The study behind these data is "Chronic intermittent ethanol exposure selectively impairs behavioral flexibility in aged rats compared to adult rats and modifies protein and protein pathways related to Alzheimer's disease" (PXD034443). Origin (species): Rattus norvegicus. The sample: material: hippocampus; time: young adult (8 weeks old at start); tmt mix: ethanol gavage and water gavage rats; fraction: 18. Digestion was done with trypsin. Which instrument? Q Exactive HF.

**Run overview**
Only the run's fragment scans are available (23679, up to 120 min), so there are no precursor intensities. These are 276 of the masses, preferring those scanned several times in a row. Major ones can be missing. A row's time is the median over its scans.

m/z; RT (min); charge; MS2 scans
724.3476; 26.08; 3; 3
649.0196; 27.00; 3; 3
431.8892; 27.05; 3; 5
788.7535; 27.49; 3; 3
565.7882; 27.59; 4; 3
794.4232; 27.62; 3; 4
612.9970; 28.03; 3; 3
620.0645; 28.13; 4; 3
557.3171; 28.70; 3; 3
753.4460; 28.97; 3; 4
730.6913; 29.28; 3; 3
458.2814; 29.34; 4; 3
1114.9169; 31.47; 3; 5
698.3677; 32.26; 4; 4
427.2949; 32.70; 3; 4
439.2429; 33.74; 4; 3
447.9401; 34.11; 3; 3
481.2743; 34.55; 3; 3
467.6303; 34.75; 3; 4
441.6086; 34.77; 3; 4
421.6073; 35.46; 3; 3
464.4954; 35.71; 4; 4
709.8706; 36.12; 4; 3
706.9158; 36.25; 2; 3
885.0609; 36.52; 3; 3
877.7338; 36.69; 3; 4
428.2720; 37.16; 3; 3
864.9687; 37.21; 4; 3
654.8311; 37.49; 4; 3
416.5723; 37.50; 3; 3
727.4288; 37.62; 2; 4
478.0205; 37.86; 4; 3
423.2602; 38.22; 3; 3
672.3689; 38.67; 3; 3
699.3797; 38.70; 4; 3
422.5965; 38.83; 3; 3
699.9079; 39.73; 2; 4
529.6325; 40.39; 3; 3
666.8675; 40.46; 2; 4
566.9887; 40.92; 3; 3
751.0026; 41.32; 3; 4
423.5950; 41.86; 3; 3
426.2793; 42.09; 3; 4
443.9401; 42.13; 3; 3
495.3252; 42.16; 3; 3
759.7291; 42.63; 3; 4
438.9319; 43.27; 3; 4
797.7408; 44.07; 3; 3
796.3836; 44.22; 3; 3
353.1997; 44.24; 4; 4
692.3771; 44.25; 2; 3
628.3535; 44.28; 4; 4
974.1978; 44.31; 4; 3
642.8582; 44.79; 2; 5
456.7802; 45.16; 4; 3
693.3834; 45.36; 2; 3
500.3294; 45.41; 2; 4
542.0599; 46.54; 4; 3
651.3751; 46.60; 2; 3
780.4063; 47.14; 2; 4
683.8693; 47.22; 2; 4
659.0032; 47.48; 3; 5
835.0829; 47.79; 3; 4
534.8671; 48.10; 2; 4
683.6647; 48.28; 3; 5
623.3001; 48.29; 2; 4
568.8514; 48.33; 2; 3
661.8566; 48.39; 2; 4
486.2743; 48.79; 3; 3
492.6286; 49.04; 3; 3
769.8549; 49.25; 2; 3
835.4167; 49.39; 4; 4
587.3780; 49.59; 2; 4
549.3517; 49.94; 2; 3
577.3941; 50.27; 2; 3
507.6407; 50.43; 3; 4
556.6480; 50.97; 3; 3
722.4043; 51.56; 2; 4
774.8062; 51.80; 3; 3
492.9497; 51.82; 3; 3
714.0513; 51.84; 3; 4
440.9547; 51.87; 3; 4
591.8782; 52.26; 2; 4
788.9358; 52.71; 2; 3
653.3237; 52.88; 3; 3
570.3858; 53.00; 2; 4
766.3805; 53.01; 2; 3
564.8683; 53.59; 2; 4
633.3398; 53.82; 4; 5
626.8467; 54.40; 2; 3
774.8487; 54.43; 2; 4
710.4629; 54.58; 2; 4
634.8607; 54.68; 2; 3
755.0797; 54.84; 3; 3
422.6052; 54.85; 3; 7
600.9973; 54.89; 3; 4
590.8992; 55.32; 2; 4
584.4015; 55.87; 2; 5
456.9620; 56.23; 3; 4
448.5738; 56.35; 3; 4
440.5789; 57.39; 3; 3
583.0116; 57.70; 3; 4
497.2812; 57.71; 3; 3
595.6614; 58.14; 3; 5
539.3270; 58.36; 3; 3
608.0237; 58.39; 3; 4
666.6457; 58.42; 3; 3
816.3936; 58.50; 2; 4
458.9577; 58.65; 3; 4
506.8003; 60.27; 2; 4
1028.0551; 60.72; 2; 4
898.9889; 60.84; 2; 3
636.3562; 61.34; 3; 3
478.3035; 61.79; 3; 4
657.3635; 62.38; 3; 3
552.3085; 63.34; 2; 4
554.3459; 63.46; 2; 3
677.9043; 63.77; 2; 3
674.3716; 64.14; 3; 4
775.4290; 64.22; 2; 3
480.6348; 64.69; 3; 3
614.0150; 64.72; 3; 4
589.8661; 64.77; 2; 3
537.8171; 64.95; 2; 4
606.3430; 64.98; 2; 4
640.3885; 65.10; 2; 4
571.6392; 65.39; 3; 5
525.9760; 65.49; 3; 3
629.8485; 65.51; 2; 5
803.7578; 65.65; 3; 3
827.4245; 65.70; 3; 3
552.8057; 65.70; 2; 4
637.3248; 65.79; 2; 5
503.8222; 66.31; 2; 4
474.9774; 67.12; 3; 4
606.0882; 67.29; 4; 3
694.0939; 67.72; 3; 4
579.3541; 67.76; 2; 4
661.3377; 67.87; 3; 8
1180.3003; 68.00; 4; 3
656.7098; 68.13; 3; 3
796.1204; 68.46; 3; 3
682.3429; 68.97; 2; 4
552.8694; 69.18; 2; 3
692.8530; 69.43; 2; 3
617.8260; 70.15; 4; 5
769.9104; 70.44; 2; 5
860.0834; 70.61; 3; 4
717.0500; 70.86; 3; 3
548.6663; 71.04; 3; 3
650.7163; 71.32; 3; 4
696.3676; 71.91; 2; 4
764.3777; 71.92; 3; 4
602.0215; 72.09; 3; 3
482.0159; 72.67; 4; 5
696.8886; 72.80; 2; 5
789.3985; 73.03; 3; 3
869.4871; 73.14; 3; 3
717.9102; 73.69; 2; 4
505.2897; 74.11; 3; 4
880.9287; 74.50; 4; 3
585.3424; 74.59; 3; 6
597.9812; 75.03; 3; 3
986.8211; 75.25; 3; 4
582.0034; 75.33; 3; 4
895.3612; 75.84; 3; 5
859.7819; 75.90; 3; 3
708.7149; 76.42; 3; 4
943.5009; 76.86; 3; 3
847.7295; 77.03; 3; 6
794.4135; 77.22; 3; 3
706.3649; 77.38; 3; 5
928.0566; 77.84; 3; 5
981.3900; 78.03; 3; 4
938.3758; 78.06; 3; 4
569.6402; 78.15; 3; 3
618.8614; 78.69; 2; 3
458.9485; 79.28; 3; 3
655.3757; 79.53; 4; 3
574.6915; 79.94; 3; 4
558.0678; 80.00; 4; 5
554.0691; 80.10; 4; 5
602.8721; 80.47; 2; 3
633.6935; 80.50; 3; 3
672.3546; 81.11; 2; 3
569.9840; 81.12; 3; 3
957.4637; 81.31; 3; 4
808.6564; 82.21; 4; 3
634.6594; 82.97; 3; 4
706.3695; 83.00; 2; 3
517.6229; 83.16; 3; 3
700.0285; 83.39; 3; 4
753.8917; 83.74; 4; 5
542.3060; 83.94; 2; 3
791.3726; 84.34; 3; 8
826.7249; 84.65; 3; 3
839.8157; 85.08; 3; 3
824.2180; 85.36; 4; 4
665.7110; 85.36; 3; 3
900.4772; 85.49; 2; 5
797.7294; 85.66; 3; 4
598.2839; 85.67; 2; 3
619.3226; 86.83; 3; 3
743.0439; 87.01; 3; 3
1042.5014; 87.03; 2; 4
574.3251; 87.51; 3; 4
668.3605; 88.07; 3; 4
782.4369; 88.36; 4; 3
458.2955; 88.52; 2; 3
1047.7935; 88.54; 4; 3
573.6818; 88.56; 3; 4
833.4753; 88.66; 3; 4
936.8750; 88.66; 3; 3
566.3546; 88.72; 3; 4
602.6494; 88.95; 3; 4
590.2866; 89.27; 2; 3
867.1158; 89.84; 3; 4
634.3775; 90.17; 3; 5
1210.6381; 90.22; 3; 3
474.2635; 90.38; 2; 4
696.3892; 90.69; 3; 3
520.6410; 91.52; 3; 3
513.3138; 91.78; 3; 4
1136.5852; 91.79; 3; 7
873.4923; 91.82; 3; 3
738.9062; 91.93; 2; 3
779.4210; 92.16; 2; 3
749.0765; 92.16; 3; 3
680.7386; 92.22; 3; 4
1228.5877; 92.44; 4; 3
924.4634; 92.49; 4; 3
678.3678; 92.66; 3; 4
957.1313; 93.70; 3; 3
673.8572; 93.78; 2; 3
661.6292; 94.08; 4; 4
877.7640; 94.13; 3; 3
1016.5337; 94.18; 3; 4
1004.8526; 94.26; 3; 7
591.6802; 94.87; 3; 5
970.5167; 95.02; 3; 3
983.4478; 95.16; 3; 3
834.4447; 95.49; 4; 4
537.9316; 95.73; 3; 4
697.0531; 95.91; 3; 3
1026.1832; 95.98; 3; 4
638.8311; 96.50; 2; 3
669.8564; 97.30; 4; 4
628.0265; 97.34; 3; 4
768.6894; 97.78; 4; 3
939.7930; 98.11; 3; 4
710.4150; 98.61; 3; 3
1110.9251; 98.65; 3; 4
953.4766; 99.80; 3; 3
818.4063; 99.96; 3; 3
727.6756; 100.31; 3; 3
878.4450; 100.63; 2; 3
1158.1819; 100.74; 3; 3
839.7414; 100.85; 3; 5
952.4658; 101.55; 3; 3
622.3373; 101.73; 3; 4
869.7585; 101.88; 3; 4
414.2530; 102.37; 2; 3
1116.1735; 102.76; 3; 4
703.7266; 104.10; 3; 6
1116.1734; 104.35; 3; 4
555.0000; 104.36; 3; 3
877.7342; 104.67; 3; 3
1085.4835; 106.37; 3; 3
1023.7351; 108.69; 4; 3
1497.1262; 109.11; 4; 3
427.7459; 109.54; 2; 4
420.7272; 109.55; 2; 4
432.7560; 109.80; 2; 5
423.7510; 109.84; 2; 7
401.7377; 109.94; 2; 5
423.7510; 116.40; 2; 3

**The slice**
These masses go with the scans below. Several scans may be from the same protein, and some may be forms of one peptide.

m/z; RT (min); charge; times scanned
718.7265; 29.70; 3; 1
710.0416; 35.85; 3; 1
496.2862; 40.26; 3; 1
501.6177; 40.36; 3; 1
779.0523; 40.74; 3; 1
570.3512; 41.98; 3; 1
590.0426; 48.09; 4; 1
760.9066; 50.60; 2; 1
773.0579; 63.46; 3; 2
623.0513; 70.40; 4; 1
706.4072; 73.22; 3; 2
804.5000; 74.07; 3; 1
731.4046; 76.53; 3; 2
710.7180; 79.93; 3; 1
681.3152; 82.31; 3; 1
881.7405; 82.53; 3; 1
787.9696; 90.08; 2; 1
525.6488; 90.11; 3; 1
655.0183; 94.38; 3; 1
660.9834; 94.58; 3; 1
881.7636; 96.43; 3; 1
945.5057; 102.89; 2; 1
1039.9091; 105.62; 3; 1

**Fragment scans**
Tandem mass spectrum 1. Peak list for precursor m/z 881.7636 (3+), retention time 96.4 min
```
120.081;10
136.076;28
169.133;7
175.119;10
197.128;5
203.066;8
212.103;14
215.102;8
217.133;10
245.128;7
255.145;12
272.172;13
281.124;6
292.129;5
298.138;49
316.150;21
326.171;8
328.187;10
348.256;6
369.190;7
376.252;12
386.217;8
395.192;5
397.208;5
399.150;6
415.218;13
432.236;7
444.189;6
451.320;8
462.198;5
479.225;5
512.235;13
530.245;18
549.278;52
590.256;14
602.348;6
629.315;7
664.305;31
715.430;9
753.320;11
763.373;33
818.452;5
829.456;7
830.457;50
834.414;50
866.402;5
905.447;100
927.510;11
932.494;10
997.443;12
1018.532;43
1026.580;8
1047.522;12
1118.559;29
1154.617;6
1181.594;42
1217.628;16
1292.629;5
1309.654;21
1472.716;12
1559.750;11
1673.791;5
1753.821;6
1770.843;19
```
Best hit: DSLVDVPFPNSYQYIAAVDYNPR
Estimated confidence: 99%
Next best: none
Annotated peaks: {"120.081": "imm. F", "136.076": "imm. Y", "169.133": "internal VP-CO", "175.119": "y1", "197.128": "internal VP", "203.066": "b2", "212.103": "internal PN", "215.102": "internal VD", "217.133": "internal PF-CO", "245.128": "internal PF", "255.145": "y2-NH3", "272.172": "y2", "292.129": "internal YQ", "298.138": "b3-H2O", "316.150": "b3", "328.187": "internal LVD", "369.190": "y3-NH3", "386.217": "y3", "397.208": "b4-H2O", "415.218": "b4", "462.198": "internal PNSY", "512.235": "b5-H2O", "530.245": "b5", "549.278": "y4", "590.256": "internal PNSYQ", "629.315": "b6", "664.305": "y5", "753.320": "internal PNSYQY", "763.373": "y6", "834.414": "y7", "905.447": "y8", "1018.532": "y9", "1181.594": "y10", "1292.629": "y11-NH3", "1309.654": "y11", "1472.716": "y12", "1559.750": "y13", "1673.791": "y14", "1753.821": "y15-NH3", "1770.843": "y15"}

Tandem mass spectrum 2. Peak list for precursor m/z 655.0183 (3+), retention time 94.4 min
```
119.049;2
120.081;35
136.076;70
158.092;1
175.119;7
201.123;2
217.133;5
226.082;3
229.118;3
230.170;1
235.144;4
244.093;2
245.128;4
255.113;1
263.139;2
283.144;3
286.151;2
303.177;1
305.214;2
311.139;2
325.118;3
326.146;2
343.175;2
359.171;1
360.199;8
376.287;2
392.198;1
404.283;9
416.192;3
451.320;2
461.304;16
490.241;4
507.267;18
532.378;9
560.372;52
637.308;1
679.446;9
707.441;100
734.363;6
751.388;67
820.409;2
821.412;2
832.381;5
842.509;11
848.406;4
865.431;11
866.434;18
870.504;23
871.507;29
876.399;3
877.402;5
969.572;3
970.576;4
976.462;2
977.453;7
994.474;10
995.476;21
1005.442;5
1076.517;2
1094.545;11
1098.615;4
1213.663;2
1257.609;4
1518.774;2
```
Best hit: [TMTpro]-VGVFYVENPFFGQR
Estimated confidence: 99%
Next best: none
Annotated peaks: {"120.081": "imm. F", "136.076": "imm. Y", "158.092": "y1-NH3", "175.119": "y1", "201.123": "internal VE-CO", "217.133": "internal PF-CO", "226.082": "internal EN-H2O", "229.118": "internal VE", "235.144": "internal YV-CO", "244.093": "internal EN", "245.128": "internal PF", "263.139": "internal YV", "283.144": "internal FY-CO", "286.151": "y2-NH3", "303.177": "y2", "305.214": "cleaved tag", "311.139": "internal FY", "343.175": "y3-NH3", "359.171": "internal NPF", "360.199": "y3", "376.287": "a1", "392.198": "internal PFF", "404.283": "b1", "461.304": "b2", "490.241": "y4-NH3", "507.267": "y4", "532.378": "a3", "560.372": "b3", "637.308": "y5-NH3", "679.446": "a4", "707.441": "b4", "734.363": "y6-NH3", "751.388": "y6", "842.509": "a5", "848.406": "y7-NH3", "865.431": "y7", "870.504": "b5", "969.572": "b6", "976.462": "y8-H2O", "977.453": "y8-NH3", "994.474": "y8", "1076.517": "y9-NH3", "1098.615": "b7"}

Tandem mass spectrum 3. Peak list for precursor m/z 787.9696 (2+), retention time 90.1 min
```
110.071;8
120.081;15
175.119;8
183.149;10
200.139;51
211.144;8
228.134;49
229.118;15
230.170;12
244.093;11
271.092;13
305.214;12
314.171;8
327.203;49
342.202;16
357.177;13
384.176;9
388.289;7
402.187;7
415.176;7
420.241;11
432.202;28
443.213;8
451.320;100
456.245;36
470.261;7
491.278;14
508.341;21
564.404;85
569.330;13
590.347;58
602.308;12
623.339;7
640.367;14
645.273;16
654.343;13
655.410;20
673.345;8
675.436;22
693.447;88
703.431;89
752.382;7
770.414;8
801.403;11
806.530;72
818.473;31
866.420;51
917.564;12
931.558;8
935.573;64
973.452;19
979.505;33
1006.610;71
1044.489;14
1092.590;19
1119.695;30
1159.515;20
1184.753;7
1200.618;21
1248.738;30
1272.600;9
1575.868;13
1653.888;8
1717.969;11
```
Best hit: NLVELAELELK[TMTpro]
Estimated confidence: 99%
Next best: none
Annotated peaks: {"200.139": "a2", "228.134": "b2", "229.118": "internal VE", "305.214": "cleaved tag", "314.171": "internal ELA", "327.203": "b3", "342.202": "internal LVE", "443.213": "internal ELAE", "451.320": "y1", "456.245": "b4", "564.404": "y2", "569.330": "b5", "623.339": "b6-NH3", "640.367": "b6", "675.436": "y3-H2O", "693.447": "y3", "752.382": "b7-NH3", "806.530": "y4", "917.564": "y5-H2O", "935.573": "y5", "1006.610": "y6", "1119.695": "y7", "1248.738": "y8"}

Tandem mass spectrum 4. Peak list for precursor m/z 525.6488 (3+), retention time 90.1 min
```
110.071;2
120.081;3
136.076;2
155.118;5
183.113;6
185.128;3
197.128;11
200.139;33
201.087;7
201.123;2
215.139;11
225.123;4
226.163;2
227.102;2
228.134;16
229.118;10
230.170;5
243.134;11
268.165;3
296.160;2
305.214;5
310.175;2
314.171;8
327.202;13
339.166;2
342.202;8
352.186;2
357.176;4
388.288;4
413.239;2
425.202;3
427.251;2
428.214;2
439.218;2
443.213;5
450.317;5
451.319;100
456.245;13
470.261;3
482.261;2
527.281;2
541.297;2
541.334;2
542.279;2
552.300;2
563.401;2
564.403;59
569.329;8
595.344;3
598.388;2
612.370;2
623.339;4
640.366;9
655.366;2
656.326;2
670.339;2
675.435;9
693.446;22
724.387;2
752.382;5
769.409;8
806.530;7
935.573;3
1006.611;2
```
Same neutral mass as scan 3, in a different charge state and at about the same time. The peaks in common include scan 3's b5, b6, y1, y2, y3, y4, y5 and y6.
Best hit: NLVELAELELK[TMTpro]
Estimated confidence: 99%
Next best: none
Annotated peaks: {"185.128": "internal LA", "200.139": "a2", "201.087": "internal AE", "201.123": "internal VE-CO", "215.139": "internal EL-CO", "225.123": "internal EL-H2O", "226.163": "y1²⁺", "228.134": "b2", "229.118": "internal VE", "243.134": "internal EL", "296.160": "internal ELA-H2O", "305.214": "cleaved tag", "310.175": "b3-NH3", "314.171": "internal ELA", "327.202": "b3", "342.202": "internal LVE", "413.239": "internal VELA", "427.251": "internal LAEL", "439.218": "b4-NH3", "443.213": "internal ELAE", "451.319": "y1", "456.245": "b4", "541.334": "a5", "552.300": "b5-NH3", "564.403": "y2", "569.329": "b5", "612.370": "a6", "623.339": "b6-NH3", "640.366": "b6", "675.435": "y3-H2O", "693.446": "y3", "752.382": "b7-NH3", "769.409": "b7", "806.530": "y4", "935.573": "y5", "1006.611": "y6"}

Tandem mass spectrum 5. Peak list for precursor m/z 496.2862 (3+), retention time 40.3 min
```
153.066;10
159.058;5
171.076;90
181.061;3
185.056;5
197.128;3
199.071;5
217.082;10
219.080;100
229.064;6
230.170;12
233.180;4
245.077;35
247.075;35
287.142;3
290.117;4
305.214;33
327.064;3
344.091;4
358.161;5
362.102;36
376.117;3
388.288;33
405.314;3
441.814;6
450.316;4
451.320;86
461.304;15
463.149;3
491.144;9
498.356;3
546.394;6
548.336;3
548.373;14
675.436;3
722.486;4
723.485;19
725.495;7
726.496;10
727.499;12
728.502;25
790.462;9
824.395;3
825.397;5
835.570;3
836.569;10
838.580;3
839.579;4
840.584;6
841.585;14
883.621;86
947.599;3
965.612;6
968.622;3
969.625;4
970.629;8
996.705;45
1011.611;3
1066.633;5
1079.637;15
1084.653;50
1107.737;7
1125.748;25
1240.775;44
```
Best hit: DMDELK[TMTpro]K[TMTpro]
Estimated confidence: 95%
Next best: none
Annotated peaks: {"217.082": "internal DE-CO", "219.080": "a2", "229.064": "b2-H2O", "245.077": "internal DE", "247.075": "b2", "305.214": "cleaved tag", "344.091": "b3-H2O", "358.161": "internal DEL", "362.102": "b3", "376.117": "internal MDE", "451.320": "y1", "463.149": "a4", "491.144": "b4", "546.394": "internal LK[TMTpro]", "675.436": "internal ELK[TMTpro]", "790.462": "internal DELK[TMTpro]", "883.621": "y2", "996.705": "y3", "1107.737": "y4-H2O", "1125.748": "y4", "1240.775": "y5"}

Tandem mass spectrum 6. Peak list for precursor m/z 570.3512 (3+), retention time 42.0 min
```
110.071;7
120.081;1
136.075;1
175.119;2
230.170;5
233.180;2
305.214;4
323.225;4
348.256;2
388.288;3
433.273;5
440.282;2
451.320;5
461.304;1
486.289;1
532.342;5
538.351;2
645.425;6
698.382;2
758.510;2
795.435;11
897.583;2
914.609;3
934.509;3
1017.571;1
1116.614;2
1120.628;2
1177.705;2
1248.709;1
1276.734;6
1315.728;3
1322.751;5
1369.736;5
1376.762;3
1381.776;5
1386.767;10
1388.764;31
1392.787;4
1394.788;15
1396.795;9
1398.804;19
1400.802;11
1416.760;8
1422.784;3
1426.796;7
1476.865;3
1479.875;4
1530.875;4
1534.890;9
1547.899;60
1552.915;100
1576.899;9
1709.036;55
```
Best hit: [TMTpro]-QVLIRPC[Carbamidomethyl]SK[TMTpro]
Estimated confidence: 90%
Next best: none
Annotated peaks: {"305.214": "cleaved tag", "433.273": "b1", "451.320": "y1", "532.342": "b2", "538.351": "y2", "645.425": "b3", "698.382": "y3", "758.510": "b4", "795.435": "y4", "897.583": "b5-NH3", "914.609": "b5", "934.509": "y5-NH3", "1177.705": "y7", "1709.036": "precursor"}

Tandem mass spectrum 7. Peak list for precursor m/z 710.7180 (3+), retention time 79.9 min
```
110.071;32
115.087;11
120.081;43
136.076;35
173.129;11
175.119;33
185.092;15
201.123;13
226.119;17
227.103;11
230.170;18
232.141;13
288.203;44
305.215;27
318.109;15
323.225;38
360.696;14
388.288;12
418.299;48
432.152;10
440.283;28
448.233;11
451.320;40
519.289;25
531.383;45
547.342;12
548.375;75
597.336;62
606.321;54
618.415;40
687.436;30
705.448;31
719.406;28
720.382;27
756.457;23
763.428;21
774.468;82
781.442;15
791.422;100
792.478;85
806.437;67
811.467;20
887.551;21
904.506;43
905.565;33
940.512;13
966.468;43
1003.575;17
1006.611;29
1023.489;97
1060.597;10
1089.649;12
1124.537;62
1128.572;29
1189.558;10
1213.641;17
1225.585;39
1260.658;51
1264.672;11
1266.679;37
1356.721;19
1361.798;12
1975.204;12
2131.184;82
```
Best hit: [TMTpro]-LLSSSLTTGC[Carbamidomethyl]SLSSSLGR
Estimated confidence: 99%
Next best: none
Annotated peaks: {"173.129": "internal LS-CO", "175.119": "y1", "201.123": "internal LS", "232.141": "y2", "305.215": "cleaved tag", "418.299": "b1", "519.289": "y5", "531.383": "b2", "606.321": "y6", "618.415": "b3", "687.436": "b4-H2O", "705.448": "b4", "719.406": "y7", "774.468": "b5-H2O", "792.478": "b5", "806.437": "y8", "887.551": "b6-H2O", "905.565": "b6", "966.468": "y9", "1006.611": "b7", "1023.489": "y10", "1089.649": "b8-H2O", "1124.537": "y11", "1225.585": "y12"}

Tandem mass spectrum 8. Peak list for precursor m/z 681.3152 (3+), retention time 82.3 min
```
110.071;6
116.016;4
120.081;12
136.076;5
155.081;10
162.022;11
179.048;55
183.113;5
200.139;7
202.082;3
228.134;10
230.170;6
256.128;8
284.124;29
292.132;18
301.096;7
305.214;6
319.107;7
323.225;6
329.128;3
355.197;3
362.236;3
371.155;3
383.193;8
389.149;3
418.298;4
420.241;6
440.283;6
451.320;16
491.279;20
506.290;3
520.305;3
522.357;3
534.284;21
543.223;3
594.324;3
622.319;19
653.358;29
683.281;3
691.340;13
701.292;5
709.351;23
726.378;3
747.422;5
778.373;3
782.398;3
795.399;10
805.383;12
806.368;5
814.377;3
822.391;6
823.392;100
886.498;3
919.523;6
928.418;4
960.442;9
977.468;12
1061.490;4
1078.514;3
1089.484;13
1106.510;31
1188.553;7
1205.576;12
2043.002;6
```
Best hit: [TMTpro]-GEMSNPGEVC[Carbamidomethyl]SALNLC[Carbamidomethyl]
Estimated confidence: 99%
Next best: none
Annotated peaks: {"155.081": "internal PG", "179.048": "y1", "200.139": "internal LN-CO", "202.082": "internal SN", "228.134": "internal LN", "284.124": "internal PGE", "292.132": "y2", "301.096": "internal C[Carbamidomethyl]SA-H2O", "305.214": "cleaved tag", "319.107": "internal C[Carbamidomethyl]SA", "362.236": "b1", "383.193": "internal PGEV", "389.149": "y3-NH3", "491.279": "b2", "543.223": "internal PGEVC[Carbamidomethyl]", "594.324": "a3", "622.319": "b3", "691.340": "b4-H2O", "709.351": "b4", "795.399": "a5", "805.383": "b5-H2O", "806.368": "b5-NH3", "823.392": "b5", "960.442": "b7-NH3", "977.468": "b7", "1078.514": "a8", "1089.484": "b8-NH3", "1106.510": "b8", "1188.553": "b9-NH3", "1205.576": "b9"}

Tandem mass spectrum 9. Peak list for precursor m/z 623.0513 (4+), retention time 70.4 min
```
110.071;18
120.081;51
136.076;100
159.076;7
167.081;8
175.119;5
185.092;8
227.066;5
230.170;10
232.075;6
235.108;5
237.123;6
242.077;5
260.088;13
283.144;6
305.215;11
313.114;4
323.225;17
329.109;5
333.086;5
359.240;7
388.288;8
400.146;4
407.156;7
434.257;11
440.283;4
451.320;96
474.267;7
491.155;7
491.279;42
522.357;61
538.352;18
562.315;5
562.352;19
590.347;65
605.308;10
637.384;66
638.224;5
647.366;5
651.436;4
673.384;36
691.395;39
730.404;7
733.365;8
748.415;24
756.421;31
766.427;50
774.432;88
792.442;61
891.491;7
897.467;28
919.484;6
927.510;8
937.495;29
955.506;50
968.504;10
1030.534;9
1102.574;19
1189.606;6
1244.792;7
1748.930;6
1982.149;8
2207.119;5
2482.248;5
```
Best hit: [TMTpro]-EGVTTYFSGDC[Carbamidomethyl]AMEDAK[TMTpro]
Estimated confidence: 99%
Next best: none
Annotated peaks: {"120.081": "imm. F", "136.076": "imm. Y", "232.075": "internal C[Carbamidomethyl]A", "235.108": "internal FS", "242.077": "internal SGD-H2O", "260.088": "internal SGD", "305.215": "cleaved tag", "333.086": "internal GDC[Carbamidomethyl]", "407.156": "internal FSGD", "434.257": "b1", "451.320": "y1", "491.279": "b2", "522.357": "y2", "562.352": "a3", "590.347": "b3", "637.384": "y3", "673.384": "b4-H2O", "691.395": "b4", "748.415": "y4-H2O", "766.427": "y4", "774.432": "b5-H2O", "792.442": "b5", "897.467": "y5", "927.510": "a6", "937.495": "b6-H2O", "955.506": "b6", "968.504": "y6", "1102.574": "b7", "1189.606": "b8"}

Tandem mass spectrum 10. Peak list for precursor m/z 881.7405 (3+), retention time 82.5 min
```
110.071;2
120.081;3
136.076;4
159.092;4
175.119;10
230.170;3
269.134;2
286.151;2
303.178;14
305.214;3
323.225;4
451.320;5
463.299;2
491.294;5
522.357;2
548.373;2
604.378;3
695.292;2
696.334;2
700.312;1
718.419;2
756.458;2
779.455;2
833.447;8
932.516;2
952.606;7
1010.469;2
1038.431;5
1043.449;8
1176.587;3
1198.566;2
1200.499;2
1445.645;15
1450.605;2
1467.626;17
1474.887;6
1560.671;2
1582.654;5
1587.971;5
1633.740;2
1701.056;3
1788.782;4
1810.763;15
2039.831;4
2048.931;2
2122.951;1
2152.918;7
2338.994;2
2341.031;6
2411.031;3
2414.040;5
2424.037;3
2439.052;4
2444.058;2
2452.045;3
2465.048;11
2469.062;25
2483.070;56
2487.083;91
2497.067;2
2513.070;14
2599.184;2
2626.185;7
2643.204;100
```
Best hit: [TMTpro]-WINDVEDSYGQQWTYEQR + a sodium ion in place of a proton (+21.982 Da) (site open)
Estimated confidence: 90%
Next best: none
Annotated peaks: {"136.076": "imm. Y", "159.092": "imm. W", "175.119": "y1", "286.151": "y2-NH3", "303.178": "y2", "305.214": "cleaved tag", "463.299": "a1", "491.294": "b1", "604.378": "b2", "696.334": "y5", "718.419": "b3", "833.447": "b4", "932.516": "b5", "1010.469": "y7", "1198.566": "b7", "1445.645": "y11", "1582.654": "y12", "1633.740": "b11", "1810.763": "y14", "2039.831": "y16", "2048.931": "b14", "2152.918": "y17", "2341.031": "b16", "2452.045": "b17-NH3", "2643.204": "precursor"}

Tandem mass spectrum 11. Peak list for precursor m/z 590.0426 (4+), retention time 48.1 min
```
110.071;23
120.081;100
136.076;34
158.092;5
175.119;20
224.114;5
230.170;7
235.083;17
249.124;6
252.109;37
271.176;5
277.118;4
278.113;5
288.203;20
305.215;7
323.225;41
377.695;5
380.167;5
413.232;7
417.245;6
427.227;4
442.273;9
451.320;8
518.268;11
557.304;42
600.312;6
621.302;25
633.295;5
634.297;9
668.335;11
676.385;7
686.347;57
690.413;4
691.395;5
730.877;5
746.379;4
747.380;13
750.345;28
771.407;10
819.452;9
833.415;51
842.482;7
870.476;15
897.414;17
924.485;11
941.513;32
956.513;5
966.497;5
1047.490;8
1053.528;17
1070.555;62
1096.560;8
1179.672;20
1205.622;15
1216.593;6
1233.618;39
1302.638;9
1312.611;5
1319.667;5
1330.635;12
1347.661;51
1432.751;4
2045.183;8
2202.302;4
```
Best hit: [TMTpro]-NHQSVAEYNIFEGM[Oxidation]ELR
Estimated confidence: 99%
Next best: none
Annotated peaks: {"110.071": "imm. H", "120.081": "imm. F", "136.076": "imm. Y", "158.092": "y1-NH3", "175.119": "y1", "249.124": "internal FE-CO", "271.176": "y2-NH3", "277.118": "internal FE", "278.113": "internal YN", "288.203": "y2", "305.215": "cleaved tag", "377.695": "b4-NH3²⁺", "417.245": "y3", "427.227": "b5-NH3²⁺", "557.304": "y5-CH4SO", "621.302": "y5", "686.347": "y6-CH4SO", "730.877": "b10²⁺", "750.345": "y6", "771.407": "b4", "833.415": "y7-CH4SO", "842.482": "a5", "870.476": "b5", "897.414": "y7", "924.485": "b6-NH3", "941.513": "b6", "1053.528": "b7-NH3", "1070.555": "b7", "1205.622": "a8", "1216.593": "b8-NH3", "1233.618": "b8", "1319.667": "a9", "1330.635": "b9-NH3", "1347.661": "b9"}

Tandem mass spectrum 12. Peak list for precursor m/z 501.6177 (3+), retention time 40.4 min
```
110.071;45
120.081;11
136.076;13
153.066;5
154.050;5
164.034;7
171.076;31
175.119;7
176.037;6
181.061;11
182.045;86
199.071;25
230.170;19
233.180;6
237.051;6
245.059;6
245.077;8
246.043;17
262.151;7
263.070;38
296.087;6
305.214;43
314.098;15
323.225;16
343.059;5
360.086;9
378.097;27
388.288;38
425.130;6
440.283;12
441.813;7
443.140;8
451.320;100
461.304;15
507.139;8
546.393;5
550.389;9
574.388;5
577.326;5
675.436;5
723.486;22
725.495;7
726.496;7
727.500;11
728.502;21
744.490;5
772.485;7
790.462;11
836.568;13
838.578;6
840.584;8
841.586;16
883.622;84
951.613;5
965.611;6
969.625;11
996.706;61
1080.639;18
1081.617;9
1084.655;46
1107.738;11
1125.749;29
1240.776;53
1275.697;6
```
Against scan 5, this peptide measures about 15.99 Da heavier. Shared peaks include scan 5's y1, y2, y3, y4 and y5. Moved by the same mass: that scan's b2 to 263.070, b3 to 378.097, b4 to 507.139.
Best hit: DM[Oxidation]DELK[TMTpro]K[TMTpro]
Estimated confidence: 98%
Next best: none
Annotated peaks: {"199.071": "b2-CH4SO", "245.059": "b2-H2O", "263.070": "b2", "305.214": "cleaved tag", "314.098": "b3-CH4SO", "360.086": "b3-H2O", "378.097": "b3", "443.140": "b4-CH4SO", "451.320": "y1", "507.139": "b4", "675.436": "internal ELK[TMTpro]", "790.462": "internal DELK[TMTpro]", "883.622": "y2", "996.706": "y3", "1107.738": "y4-H2O", "1125.749": "y4", "1240.776": "y5"}

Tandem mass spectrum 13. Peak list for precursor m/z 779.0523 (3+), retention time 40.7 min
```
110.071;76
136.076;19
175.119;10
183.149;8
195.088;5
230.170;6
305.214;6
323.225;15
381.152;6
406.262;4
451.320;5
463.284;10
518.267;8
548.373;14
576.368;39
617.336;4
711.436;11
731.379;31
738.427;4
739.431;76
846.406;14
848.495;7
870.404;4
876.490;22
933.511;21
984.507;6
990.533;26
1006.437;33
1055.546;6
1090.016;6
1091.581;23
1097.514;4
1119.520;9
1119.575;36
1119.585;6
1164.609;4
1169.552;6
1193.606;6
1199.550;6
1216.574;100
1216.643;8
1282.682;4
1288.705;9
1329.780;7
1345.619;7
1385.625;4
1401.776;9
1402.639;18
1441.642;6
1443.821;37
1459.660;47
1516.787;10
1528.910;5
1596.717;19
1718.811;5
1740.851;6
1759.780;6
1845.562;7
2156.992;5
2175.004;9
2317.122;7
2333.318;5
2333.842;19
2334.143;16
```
Best hit: [TMTpro]-TGIYHGGEPLC[Carbamidomethyl]DNVNTQR
Estimated confidence: 99%
Next best: none
Annotated peaks: {"110.071": "imm. H", "136.076": "imm. Y", "175.119": "y1", "195.088": "internal HG", "305.214": "cleaved tag", "381.152": "internal HGGE", "406.262": "b1", "463.284": "b2", "518.267": "y4", "548.373": "a3", "576.368": "b3", "617.336": "y5", "711.436": "a4", "731.379": "y6", "739.431": "b4", "846.406": "y7", "848.495": "a5", "876.490": "b5", "933.511": "b6", "990.533": "b7", "1006.437": "y8", "1091.581": "a8", "1119.520": "y9", "1119.575": "b8", "1199.550": "y10-NH3", "1216.574": "y10", "1345.619": "y11", "1402.639": "y12", "1441.642": "y13-H2O", "1459.660": "y13", "1596.717": "y14", "1718.811": "b13", "1759.780": "y15"}

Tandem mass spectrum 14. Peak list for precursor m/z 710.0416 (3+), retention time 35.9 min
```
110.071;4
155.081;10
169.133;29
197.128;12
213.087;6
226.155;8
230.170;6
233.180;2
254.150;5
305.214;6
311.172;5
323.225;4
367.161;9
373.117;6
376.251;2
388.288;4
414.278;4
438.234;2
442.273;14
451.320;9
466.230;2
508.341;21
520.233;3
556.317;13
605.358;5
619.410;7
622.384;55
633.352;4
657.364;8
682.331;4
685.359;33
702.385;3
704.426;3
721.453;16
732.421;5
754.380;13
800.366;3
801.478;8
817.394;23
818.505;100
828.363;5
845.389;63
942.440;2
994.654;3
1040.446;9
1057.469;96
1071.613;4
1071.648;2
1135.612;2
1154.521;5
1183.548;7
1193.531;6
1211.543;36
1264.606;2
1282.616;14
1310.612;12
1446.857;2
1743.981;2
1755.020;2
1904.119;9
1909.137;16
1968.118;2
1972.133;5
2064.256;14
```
Best hit: [TMTpro]-HNEC[Carbamidomethyl]PDPGVPVNGK[TMTpro]
Estimated confidence: 99%
Next best: none
Annotated peaks: {"110.071": "imm. H", "155.081": "internal PG", "169.133": "internal VP-CO", "197.128": "internal VP", "213.087": "internal PD", "254.150": "internal PGV", "305.214": "cleaved tag", "311.172": "internal PVN", "367.161": "internal PDPG", "373.117": "internal C[Carbamidomethyl]PD", "414.278": "a1", "442.273": "b1", "451.320": "y1", "466.230": "internal PDPGV", "508.341": "y2", "520.233": "b6-H2O²⁺", "556.317": "b2", "605.358": "y3-NH3", "622.384": "y3", "657.364": "a3", "685.359": "b3", "704.426": "y4-NH3", "721.453": "y4", "801.478": "y5-NH3", "817.394": "a4", "818.505": "y5", "828.363": "b4-NH3", "845.389": "b4", "942.440": "b5", "1040.446": "b6-NH3", "1057.469": "b6", "1071.648": "y8", "1154.521": "b7", "1183.548": "a8", "1193.531": "b8-H2O", "1211.543": "b8", "1282.616": "a9", "1310.612": "b9"}

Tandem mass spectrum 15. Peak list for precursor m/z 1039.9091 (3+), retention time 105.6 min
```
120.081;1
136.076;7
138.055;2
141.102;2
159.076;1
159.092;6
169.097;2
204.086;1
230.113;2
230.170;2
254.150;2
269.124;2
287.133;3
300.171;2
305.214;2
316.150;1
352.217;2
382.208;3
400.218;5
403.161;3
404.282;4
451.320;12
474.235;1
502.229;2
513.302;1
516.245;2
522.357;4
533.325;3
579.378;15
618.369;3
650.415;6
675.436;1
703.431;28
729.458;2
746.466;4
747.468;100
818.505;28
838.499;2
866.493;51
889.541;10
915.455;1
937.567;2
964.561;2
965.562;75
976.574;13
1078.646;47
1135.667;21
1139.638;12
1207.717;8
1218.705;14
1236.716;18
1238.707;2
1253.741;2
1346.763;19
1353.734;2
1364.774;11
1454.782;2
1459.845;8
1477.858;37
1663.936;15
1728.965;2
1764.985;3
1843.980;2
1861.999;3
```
Best hit: [TMTpro]-VEAVYVLGTQLWTDVYSAAPAGAK[TMTpro]
Estimated confidence: 99%
Next best: none
Annotated peaks: {"136.076": "imm. Y", "141.102": "internal AP-CO", "159.076": "internal GT", "159.092": "imm. W", "169.097": "internal AP", "230.113": "internal TQ", "269.124": "internal GTQ-H2O", "287.133": "internal GTQ", "300.171": "internal LW", "305.214": "cleaved tag", "316.150": "internal TDV", "400.218": "internal LGTQ", "403.161": "internal WTD", "404.282": "b1", "451.320": "y1", "502.229": "internal WTDV", "516.245": "internal LWTD", "522.357": "y2", "533.325": "b2", "579.378": "y3", "650.415": "y4", "675.436": "a4", "703.431": "b4", "747.468": "y5", "818.505": "y6", "838.499": "a5", "866.493": "b5", "889.541": "y7", "937.567": "a6", "965.562": "b6", "976.574": "y8", "1078.646": "b7", "1135.667": "b8", "1139.638": "y9", "1218.705": "b9-H2O", "1236.716": "b9", "1238.707": "y10", "1346.763": "b10-H2O", "1353.734": "y11", "1364.774": "b10", "1454.782": "y12", "1459.845": "b11-H2O", "1477.858": "b11", "1663.936": "b12", "1764.985": "b13", "1861.999": "b14-H2O"}

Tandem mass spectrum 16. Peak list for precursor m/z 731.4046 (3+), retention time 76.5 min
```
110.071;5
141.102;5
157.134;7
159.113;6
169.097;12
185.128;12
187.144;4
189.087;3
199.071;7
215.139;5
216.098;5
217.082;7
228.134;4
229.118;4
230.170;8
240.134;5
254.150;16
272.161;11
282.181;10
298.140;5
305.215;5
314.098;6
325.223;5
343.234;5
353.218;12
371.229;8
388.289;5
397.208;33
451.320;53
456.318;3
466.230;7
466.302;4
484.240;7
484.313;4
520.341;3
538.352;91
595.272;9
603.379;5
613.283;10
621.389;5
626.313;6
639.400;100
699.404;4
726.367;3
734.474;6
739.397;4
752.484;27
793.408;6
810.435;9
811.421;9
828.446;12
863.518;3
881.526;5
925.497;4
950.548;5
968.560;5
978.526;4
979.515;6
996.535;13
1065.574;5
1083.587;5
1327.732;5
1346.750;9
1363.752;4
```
Best hit: LASVLNTEPALDSELTSK[TMTpro]
Estimated confidence: 99%
Next best: none
Annotated peaks: {"141.102": "internal PA-CO", "157.134": "a2", "169.097": "internal PA", "185.128": "b2", "187.144": "internal LT-CO", "189.087": "internal TS", "199.071": "internal SE-H2O", "215.139": "internal LT", "216.098": "internal NT", "217.082": "internal SE", "228.134": "internal LN", "229.118": "internal LD", "254.150": "b3-H2O", "272.161": "b3", "282.181": "internal PAL", "298.140": "internal EPA", "305.215": "cleaved tag", "343.234": "a4", "353.218": "b4-H2O", "371.229": "b4", "397.208": "internal PALD", "451.320": "y1", "456.318": "a5", "466.302": "b5-H2O", "484.240": "internal PALDS", "484.313": "b5", "520.341": "y2-H2O", "538.352": "y2", "613.283": "internal PALDSE", "621.389": "y3-H2O", "639.400": "y3", "699.404": "b7", "734.474": "y4-H2O", "752.484": "y4", "810.435": "b8-H2O", "811.421": "b8-NH3", "828.446": "b8", "863.518": "y5-H2O", "881.526": "y5", "925.497": "b9", "950.548": "y6-H2O", "968.560": "y6", "978.526": "b10-H2O", "979.515": "b10-NH3", "996.535": "b10", "1065.574": "y7-H2O", "1083.587": "y7", "1346.750": "y10-H2O"}

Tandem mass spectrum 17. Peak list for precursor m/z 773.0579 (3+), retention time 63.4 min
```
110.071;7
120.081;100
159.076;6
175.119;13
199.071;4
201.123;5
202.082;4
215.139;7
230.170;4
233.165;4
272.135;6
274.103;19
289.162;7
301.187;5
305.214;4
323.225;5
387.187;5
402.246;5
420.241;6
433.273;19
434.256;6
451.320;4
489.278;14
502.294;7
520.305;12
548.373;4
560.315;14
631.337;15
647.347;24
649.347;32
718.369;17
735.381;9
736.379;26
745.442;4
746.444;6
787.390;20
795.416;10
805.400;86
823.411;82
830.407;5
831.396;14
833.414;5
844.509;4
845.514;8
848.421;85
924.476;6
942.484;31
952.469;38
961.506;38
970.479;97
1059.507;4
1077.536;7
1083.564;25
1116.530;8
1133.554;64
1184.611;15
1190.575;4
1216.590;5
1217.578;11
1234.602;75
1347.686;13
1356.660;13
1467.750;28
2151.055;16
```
Best hit: [TMTpro]-QSESSFITGDINSSASLNR
Estimated confidence: 99%
Next best: none
Annotated peaks: {"120.081": "imm. F", "159.076": "internal TG", "175.119": "y1", "201.123": "internal SL", "202.082": "internal NS", "215.139": "internal IT", "272.135": "y2-NH3", "274.103": "internal TGD", "289.162": "y2", "305.214": "cleaved tag", "387.187": "internal ITGD", "402.246": "y3", "433.273": "b1", "489.278": "y4", "502.294": "b2-H2O", "520.305": "b2", "560.315": "y5", "631.337": "b3-H2O", "647.347": "y6", "649.347": "b3", "718.369": "b4-H2O", "736.379": "b4", "795.416": "a5", "805.400": "b5-H2O", "823.411": "b5", "830.407": "y8-H2O", "831.396": "y8-NH3", "848.421": "y8", "942.484": "a6", "952.469": "b6-H2O", "961.506": "y9", "970.479": "b6", "1059.507": "y10-NH3", "1083.564": "b7", "1116.530": "y11-NH3", "1133.554": "y11", "1184.611": "b8", "1216.590": "y12-H2O", "1217.578": "y12-NH3", "1234.602": "y12", "1347.686": "y13", "1356.660": "b10"}

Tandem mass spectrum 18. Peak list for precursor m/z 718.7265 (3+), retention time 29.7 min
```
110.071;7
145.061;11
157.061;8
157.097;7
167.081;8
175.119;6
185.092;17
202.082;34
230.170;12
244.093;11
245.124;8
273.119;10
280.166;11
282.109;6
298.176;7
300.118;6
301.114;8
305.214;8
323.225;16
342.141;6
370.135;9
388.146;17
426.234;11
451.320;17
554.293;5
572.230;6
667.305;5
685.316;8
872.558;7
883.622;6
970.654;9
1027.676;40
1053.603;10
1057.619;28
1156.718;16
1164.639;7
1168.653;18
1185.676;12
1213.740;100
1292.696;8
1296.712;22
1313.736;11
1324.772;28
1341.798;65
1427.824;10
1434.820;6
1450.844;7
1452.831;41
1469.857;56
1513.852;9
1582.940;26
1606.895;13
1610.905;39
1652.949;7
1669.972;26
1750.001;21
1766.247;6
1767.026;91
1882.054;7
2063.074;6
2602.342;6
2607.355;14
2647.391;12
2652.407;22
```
Best hit: SGGADPSLQQGEGSK[TMTpro]K[TMTpro]
Estimated confidence: 99%
Next best: none
Annotated peaks: {"145.061": "b2", "157.097": "internal PS-CO", "167.081": "internal PS-H2O", "185.092": "internal PS", "202.082": "b3", "244.093": "internal GAD", "245.124": "a4", "273.119": "b4", "280.166": "internal PSL-H2O", "282.109": "internal DPS-H2O", "298.176": "internal PSL", "300.118": "internal DPS", "301.114": "internal GGAD", "305.214": "cleaved tag", "370.135": "b5-H2O", "388.146": "b5", "426.234": "internal PSLQ", "451.320": "y1", "554.293": "internal PSLQQ", "572.230": "b7", "667.305": "b8-H2O", "685.316": "b8", "883.622": "y2", "970.654": "y3", "1027.676": "y4", "1156.718": "y5", "1213.740": "y6", "1324.772": "y7-NH3", "1341.798": "y7", "1452.831": "y8-NH3", "1469.857": "y8", "1582.940": "y9", "1652.949": "y10-NH3", "1669.972": "y10", "1750.001": "y11-NH3", "1767.026": "y11", "1882.054": "y12"}

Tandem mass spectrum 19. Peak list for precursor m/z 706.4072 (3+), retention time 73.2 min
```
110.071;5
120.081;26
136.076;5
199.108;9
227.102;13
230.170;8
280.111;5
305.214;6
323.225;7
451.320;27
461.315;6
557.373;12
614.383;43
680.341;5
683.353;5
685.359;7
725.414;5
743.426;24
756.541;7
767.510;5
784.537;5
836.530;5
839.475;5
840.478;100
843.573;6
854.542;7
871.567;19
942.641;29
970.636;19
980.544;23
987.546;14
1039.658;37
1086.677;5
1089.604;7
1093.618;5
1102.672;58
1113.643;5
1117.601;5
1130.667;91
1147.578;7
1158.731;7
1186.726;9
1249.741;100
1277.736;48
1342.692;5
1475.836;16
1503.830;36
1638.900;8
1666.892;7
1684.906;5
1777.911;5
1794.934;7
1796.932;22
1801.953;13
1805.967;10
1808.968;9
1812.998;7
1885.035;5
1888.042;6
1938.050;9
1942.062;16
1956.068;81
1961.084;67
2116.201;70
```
Best hit: [TMTpro]-RIPLSVC[Carbamidomethyl]FPEYK[TMTpro]
Estimated confidence: 99%
Next best: none
Annotated peaks: {"120.081": "imm. F", "136.076": "imm. Y", "199.108": "internal PE-CO", "227.102": "internal PE", "305.214": "cleaved tag", "451.320": "y1", "461.315": "b1", "557.373": "b2-NH3", "614.383": "y2", "725.414": "y3-H2O", "743.426": "y3", "756.541": "a4", "767.510": "b4-NH3", "784.537": "b4", "840.478": "y4", "843.573": "a5", "854.542": "b5-NH3", "871.567": "b5", "942.641": "a6", "970.636": "b6", "987.546": "y5", "1102.672": "a7", "1113.643": "b7-NH3", "1130.667": "b7", "1147.578": "y6", "1249.741": "a8", "1277.736": "b8", "1475.836": "a10", "1503.830": "b10", "1638.900": "y11-H2O", "1666.892": "b11"}

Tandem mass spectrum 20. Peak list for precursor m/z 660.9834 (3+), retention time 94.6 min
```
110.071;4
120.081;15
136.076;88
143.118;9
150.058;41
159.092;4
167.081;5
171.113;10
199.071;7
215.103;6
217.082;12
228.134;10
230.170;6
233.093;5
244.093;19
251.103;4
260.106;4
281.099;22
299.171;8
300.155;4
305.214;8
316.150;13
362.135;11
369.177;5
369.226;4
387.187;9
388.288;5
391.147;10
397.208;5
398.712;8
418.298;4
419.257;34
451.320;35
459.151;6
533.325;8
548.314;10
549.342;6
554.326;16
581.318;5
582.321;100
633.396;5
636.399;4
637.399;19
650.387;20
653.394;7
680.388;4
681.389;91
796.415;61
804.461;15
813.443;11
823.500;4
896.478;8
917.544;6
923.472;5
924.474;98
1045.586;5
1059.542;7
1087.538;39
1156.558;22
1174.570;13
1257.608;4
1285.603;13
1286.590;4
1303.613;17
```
Best hit: [TMTpro]-NYVDQYSEVAVQMM
Estimated confidence: 99%
Next best: none
Annotated peaks: {"136.076": "imm. Y", "143.118": "internal VA-CO", "150.058": "y1", "171.113": "internal VA", "199.071": "internal SE-H2O", "215.103": "internal VD", "217.082": "internal SE", "228.134": "internal VQ", "233.093": "internal YS-H2O", "244.093": "internal DQ", "251.103": "internal YS", "260.106": "internal QM", "281.099": "y2", "299.171": "internal AVQ", "300.155": "internal EVA", "305.214": "cleaved tag", "316.150": "internal SEV", "387.187": "internal SEVA", "391.147": "y3-H2O", "419.257": "b1", "554.326": "a2", "582.321": "b2", "653.394": "a3", "681.389": "b3", "796.415": "b4", "896.478": "a5", "924.474": "b5", "1059.542": "a6", "1087.538": "b6", "1156.558": "b7-H2O", "1174.570": "b7", "1285.603": "b8-H2O", "1286.590": "b8-NH3", "1303.613": "b8"}

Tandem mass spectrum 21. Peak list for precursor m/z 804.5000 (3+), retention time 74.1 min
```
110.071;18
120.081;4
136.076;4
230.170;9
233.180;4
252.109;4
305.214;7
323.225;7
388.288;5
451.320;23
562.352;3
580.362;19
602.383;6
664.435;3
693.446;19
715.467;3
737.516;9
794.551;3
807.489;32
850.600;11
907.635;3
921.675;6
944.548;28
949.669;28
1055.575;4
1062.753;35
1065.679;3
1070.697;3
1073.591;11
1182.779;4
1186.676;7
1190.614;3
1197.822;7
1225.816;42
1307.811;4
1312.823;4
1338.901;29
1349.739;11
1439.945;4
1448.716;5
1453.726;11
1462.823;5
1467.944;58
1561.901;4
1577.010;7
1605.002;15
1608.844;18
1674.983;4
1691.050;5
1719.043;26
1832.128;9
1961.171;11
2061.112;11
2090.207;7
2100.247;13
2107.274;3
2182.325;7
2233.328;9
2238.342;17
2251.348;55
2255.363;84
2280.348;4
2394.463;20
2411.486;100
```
Best hit: [TMTpro]-K[TMTpro]LVIYLEHNLEK[TMTpro]
Estimated confidence: 99%
Next best: none
Annotated peaks: {"110.071": "imm. H", "136.076": "imm. Y", "252.109": "internal HN", "305.214": "cleaved tag", "451.320": "y1", "562.352": "y2-H2O", "580.362": "y2", "693.446": "y3", "737.516": "b1", "807.489": "y4", "850.600": "b2", "921.675": "a3", "944.548": "y5", "949.669": "b3", "1055.575": "y6-H2O", "1062.753": "b4", "1073.591": "y6", "1186.676": "y7", "1197.822": "a5", "1225.816": "b5", "1338.901": "b6", "1349.739": "y8", "1439.945": "a7", "1462.823": "y9", "1467.944": "b7", "1561.901": "y10", "1577.010": "a8", "1605.002": "b8", "1674.983": "y11", "1691.050": "a9", "1719.043": "b9", "1832.128": "b10", "1961.171": "b11", "2411.486": "precursor"}

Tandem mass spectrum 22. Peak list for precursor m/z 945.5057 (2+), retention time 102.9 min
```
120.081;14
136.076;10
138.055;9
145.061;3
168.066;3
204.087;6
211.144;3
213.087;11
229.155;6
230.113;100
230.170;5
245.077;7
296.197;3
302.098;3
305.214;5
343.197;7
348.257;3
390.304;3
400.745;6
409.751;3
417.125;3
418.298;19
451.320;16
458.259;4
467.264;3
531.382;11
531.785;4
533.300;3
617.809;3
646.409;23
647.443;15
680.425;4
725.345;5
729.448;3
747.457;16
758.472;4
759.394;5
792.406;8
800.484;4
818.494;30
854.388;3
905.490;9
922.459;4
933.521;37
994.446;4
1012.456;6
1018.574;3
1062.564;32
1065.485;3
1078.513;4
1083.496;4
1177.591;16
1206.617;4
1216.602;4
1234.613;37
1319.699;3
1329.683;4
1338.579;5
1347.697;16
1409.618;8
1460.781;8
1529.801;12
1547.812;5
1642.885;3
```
Best hit: [TMTpro]-ILDTADEN[Deamidated]GLLSLPN
Estimated confidence: 99%
Next best: none
Annotated peaks: {"211.144": "internal LP", "213.087": "y2-NH3", "230.113": "y2", "245.077": "internal DE", "302.098": "internal EN[Deamidated]G", "305.214": "cleaved tag", "343.197": "y3", "390.304": "a1", "417.125": "internal DEN[Deamidated]G", "418.298": "b1", "531.382": "b2", "646.409": "b3", "729.448": "b4-H2O", "747.457": "b4", "800.484": "b5-H2O", "818.494": "b5", "933.521": "b6", "1062.564": "b7", "1177.591": "b8", "1206.617": "a9", "1216.602": "b9-H2O", "1234.613": "b9", "1319.699": "a10", "1329.683": "b10-H2O", "1347.697": "b10", "1460.781": "b11", "1529.801": "b12-H2O", "1547.812": "b12", "1642.885": "b13-H2O"}

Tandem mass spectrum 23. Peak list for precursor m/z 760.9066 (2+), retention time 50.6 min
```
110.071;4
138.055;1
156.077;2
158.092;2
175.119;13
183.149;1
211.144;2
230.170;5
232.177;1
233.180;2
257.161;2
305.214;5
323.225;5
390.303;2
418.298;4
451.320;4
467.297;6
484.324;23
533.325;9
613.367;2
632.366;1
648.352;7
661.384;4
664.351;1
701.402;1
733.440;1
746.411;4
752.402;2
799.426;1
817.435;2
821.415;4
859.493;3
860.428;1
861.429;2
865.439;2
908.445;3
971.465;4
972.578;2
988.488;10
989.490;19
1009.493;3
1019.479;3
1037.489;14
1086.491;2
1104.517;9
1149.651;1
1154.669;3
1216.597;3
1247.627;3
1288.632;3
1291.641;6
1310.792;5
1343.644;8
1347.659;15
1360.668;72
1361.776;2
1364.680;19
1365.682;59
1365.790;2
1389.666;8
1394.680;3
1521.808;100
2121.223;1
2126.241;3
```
Best hit: [TMTpro]-LDQC[Carbamidomethyl]SEPLVR
Estimated confidence: 99%
Next best: none
Annotated peaks: {"158.092": "y1-NH3", "175.119": "y1", "257.161": "y2-NH3", "305.214": "cleaved tag", "390.303": "a1", "418.298": "b1", "467.297": "y4-NH3", "484.324": "y4", "533.325": "b2", "613.367": "y5", "661.384": "b3", "821.415": "b4", "860.428": "y7", "908.445": "b5", "971.465": "y8-NH3", "988.488": "y8", "1009.493": "a6", "1019.479": "b6-H2O", "1037.489": "b6", "1086.491": "y9-NH3", "1247.627": "b8"}

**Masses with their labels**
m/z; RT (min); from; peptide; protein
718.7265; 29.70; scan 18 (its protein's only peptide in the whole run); SGGADPSLQQGEGSK[TMTpro]K[TMTpro]; Srp19 (rests on one peptide)
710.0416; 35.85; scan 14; [TMTpro]-HNEC[Carbamidomethyl]PDPGVPVNGK[TMTpro]; Csmd2
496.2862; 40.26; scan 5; DMDELK[TMTpro]K[TMTpro]; Atp1a1
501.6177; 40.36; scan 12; DM[Oxidation]DELK[TMTpro]K[TMTpro]; Atp1a1
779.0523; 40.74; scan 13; [TMTpro]-TGIYHGGEPLC[Carbamidomethyl]DNVNTQR; Pik3ca
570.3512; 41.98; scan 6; [TMTpro]-QVLIRPC[Carbamidomethyl]SK[TMTpro]; Rps15a
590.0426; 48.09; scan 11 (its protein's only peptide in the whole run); [TMTpro]-NHQSVAEYNIFEGM[Oxidation]ELR; Dpysl3 (rests on one peptide)
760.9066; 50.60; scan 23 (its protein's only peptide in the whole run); [TMTpro]-LDQC[Carbamidomethyl]SEPLVR; Lzts3 (rests on one peptide)
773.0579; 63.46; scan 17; [TMTpro]-QSESSFITGDINSSASLNR; Adgrl3
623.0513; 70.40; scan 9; [TMTpro]-EGVTTYFSGDC[Carbamidomethyl]AMEDAK[TMTpro]; Dpp3
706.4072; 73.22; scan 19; [TMTpro]-RIPLSVC[Carbamidomethyl]FPEYK[TMTpro]; Gnaz
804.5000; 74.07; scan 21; [TMTpro]-K[TMTpro]LVIYLEHNLEK[TMTpro]; Psap
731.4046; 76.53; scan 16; LASVLNTEPALDSELTSK[TMTpro]; Dpp3
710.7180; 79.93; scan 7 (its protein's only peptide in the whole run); [TMTpro]-LLSSSLTTGC[Carbamidomethyl]SLSSSLGR; Naa30 (rests on one peptide)
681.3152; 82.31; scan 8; [TMTpro]-GEMSNPGEVC[Carbamidomethyl]SALNLC[Carbamidomethyl]; Psap
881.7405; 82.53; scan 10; [TMTpro]-WINDVEDSYGQQWTYEQR plus a sodium ion in place of a proton (+21.982 Da), site not determined; Atp1a1
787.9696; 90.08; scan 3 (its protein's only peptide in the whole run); NLVELAELELK[TMTpro]; Snx6 (rests on one peptide)
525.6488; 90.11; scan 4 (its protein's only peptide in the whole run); NLVELAELELK[TMTpro]; Snx6 (rests on one peptide)
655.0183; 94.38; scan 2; [TMTpro]-VGVFYVENPFFGQR; Padi2
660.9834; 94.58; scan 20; [TMTpro]-NYVDQYSEVAVQMM; Psap
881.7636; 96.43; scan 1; DSLVDVPFPNSYQYIAAVDYNPR; Adgrl3
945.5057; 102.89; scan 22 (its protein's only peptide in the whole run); [TMTpro]-ILDTADEN[Deamidated]GLLSLPN; Erlec1 (rests on one peptide)
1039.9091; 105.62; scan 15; [TMTpro]-VEAVYVLGTQLWTDVYSAAPAGAK[TMTpro]; Padi2

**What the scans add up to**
- Scans 1 and 17: 2 peptides of Adhesion G protein-coupled receptor L3 (Adgrl3, Q9Z173). These scans cover residues 418-440 and 1252-1270 of its 1550 residues.
- Scans 2 and 15: 2 peptides of Protein-arginine deiminase type-2 (Padi2, P20717). These scans cover residues 15-38 and 212-225 of its 665 residues.
- Scans 5, 10 and 12: 2 peptides of Sodium/potassium-transporting ATPase subunit alpha-1 (Atp1a1, P06685). These scans cover residues 31-37 and 894-911 of its 1023 residues.
- Scans 8, 20 and 21: 3 peptides of Prosaposin (Psap, P10960). These scans cover residues 123-138, 242-255 and 444-455 of its 554 residues.
- Scans 9 and 16: 2 peptides of Dipeptidyl peptidase 3 (Dpp3, O55096). These scans cover residues 166-182 and 216-233 of its 738 residues.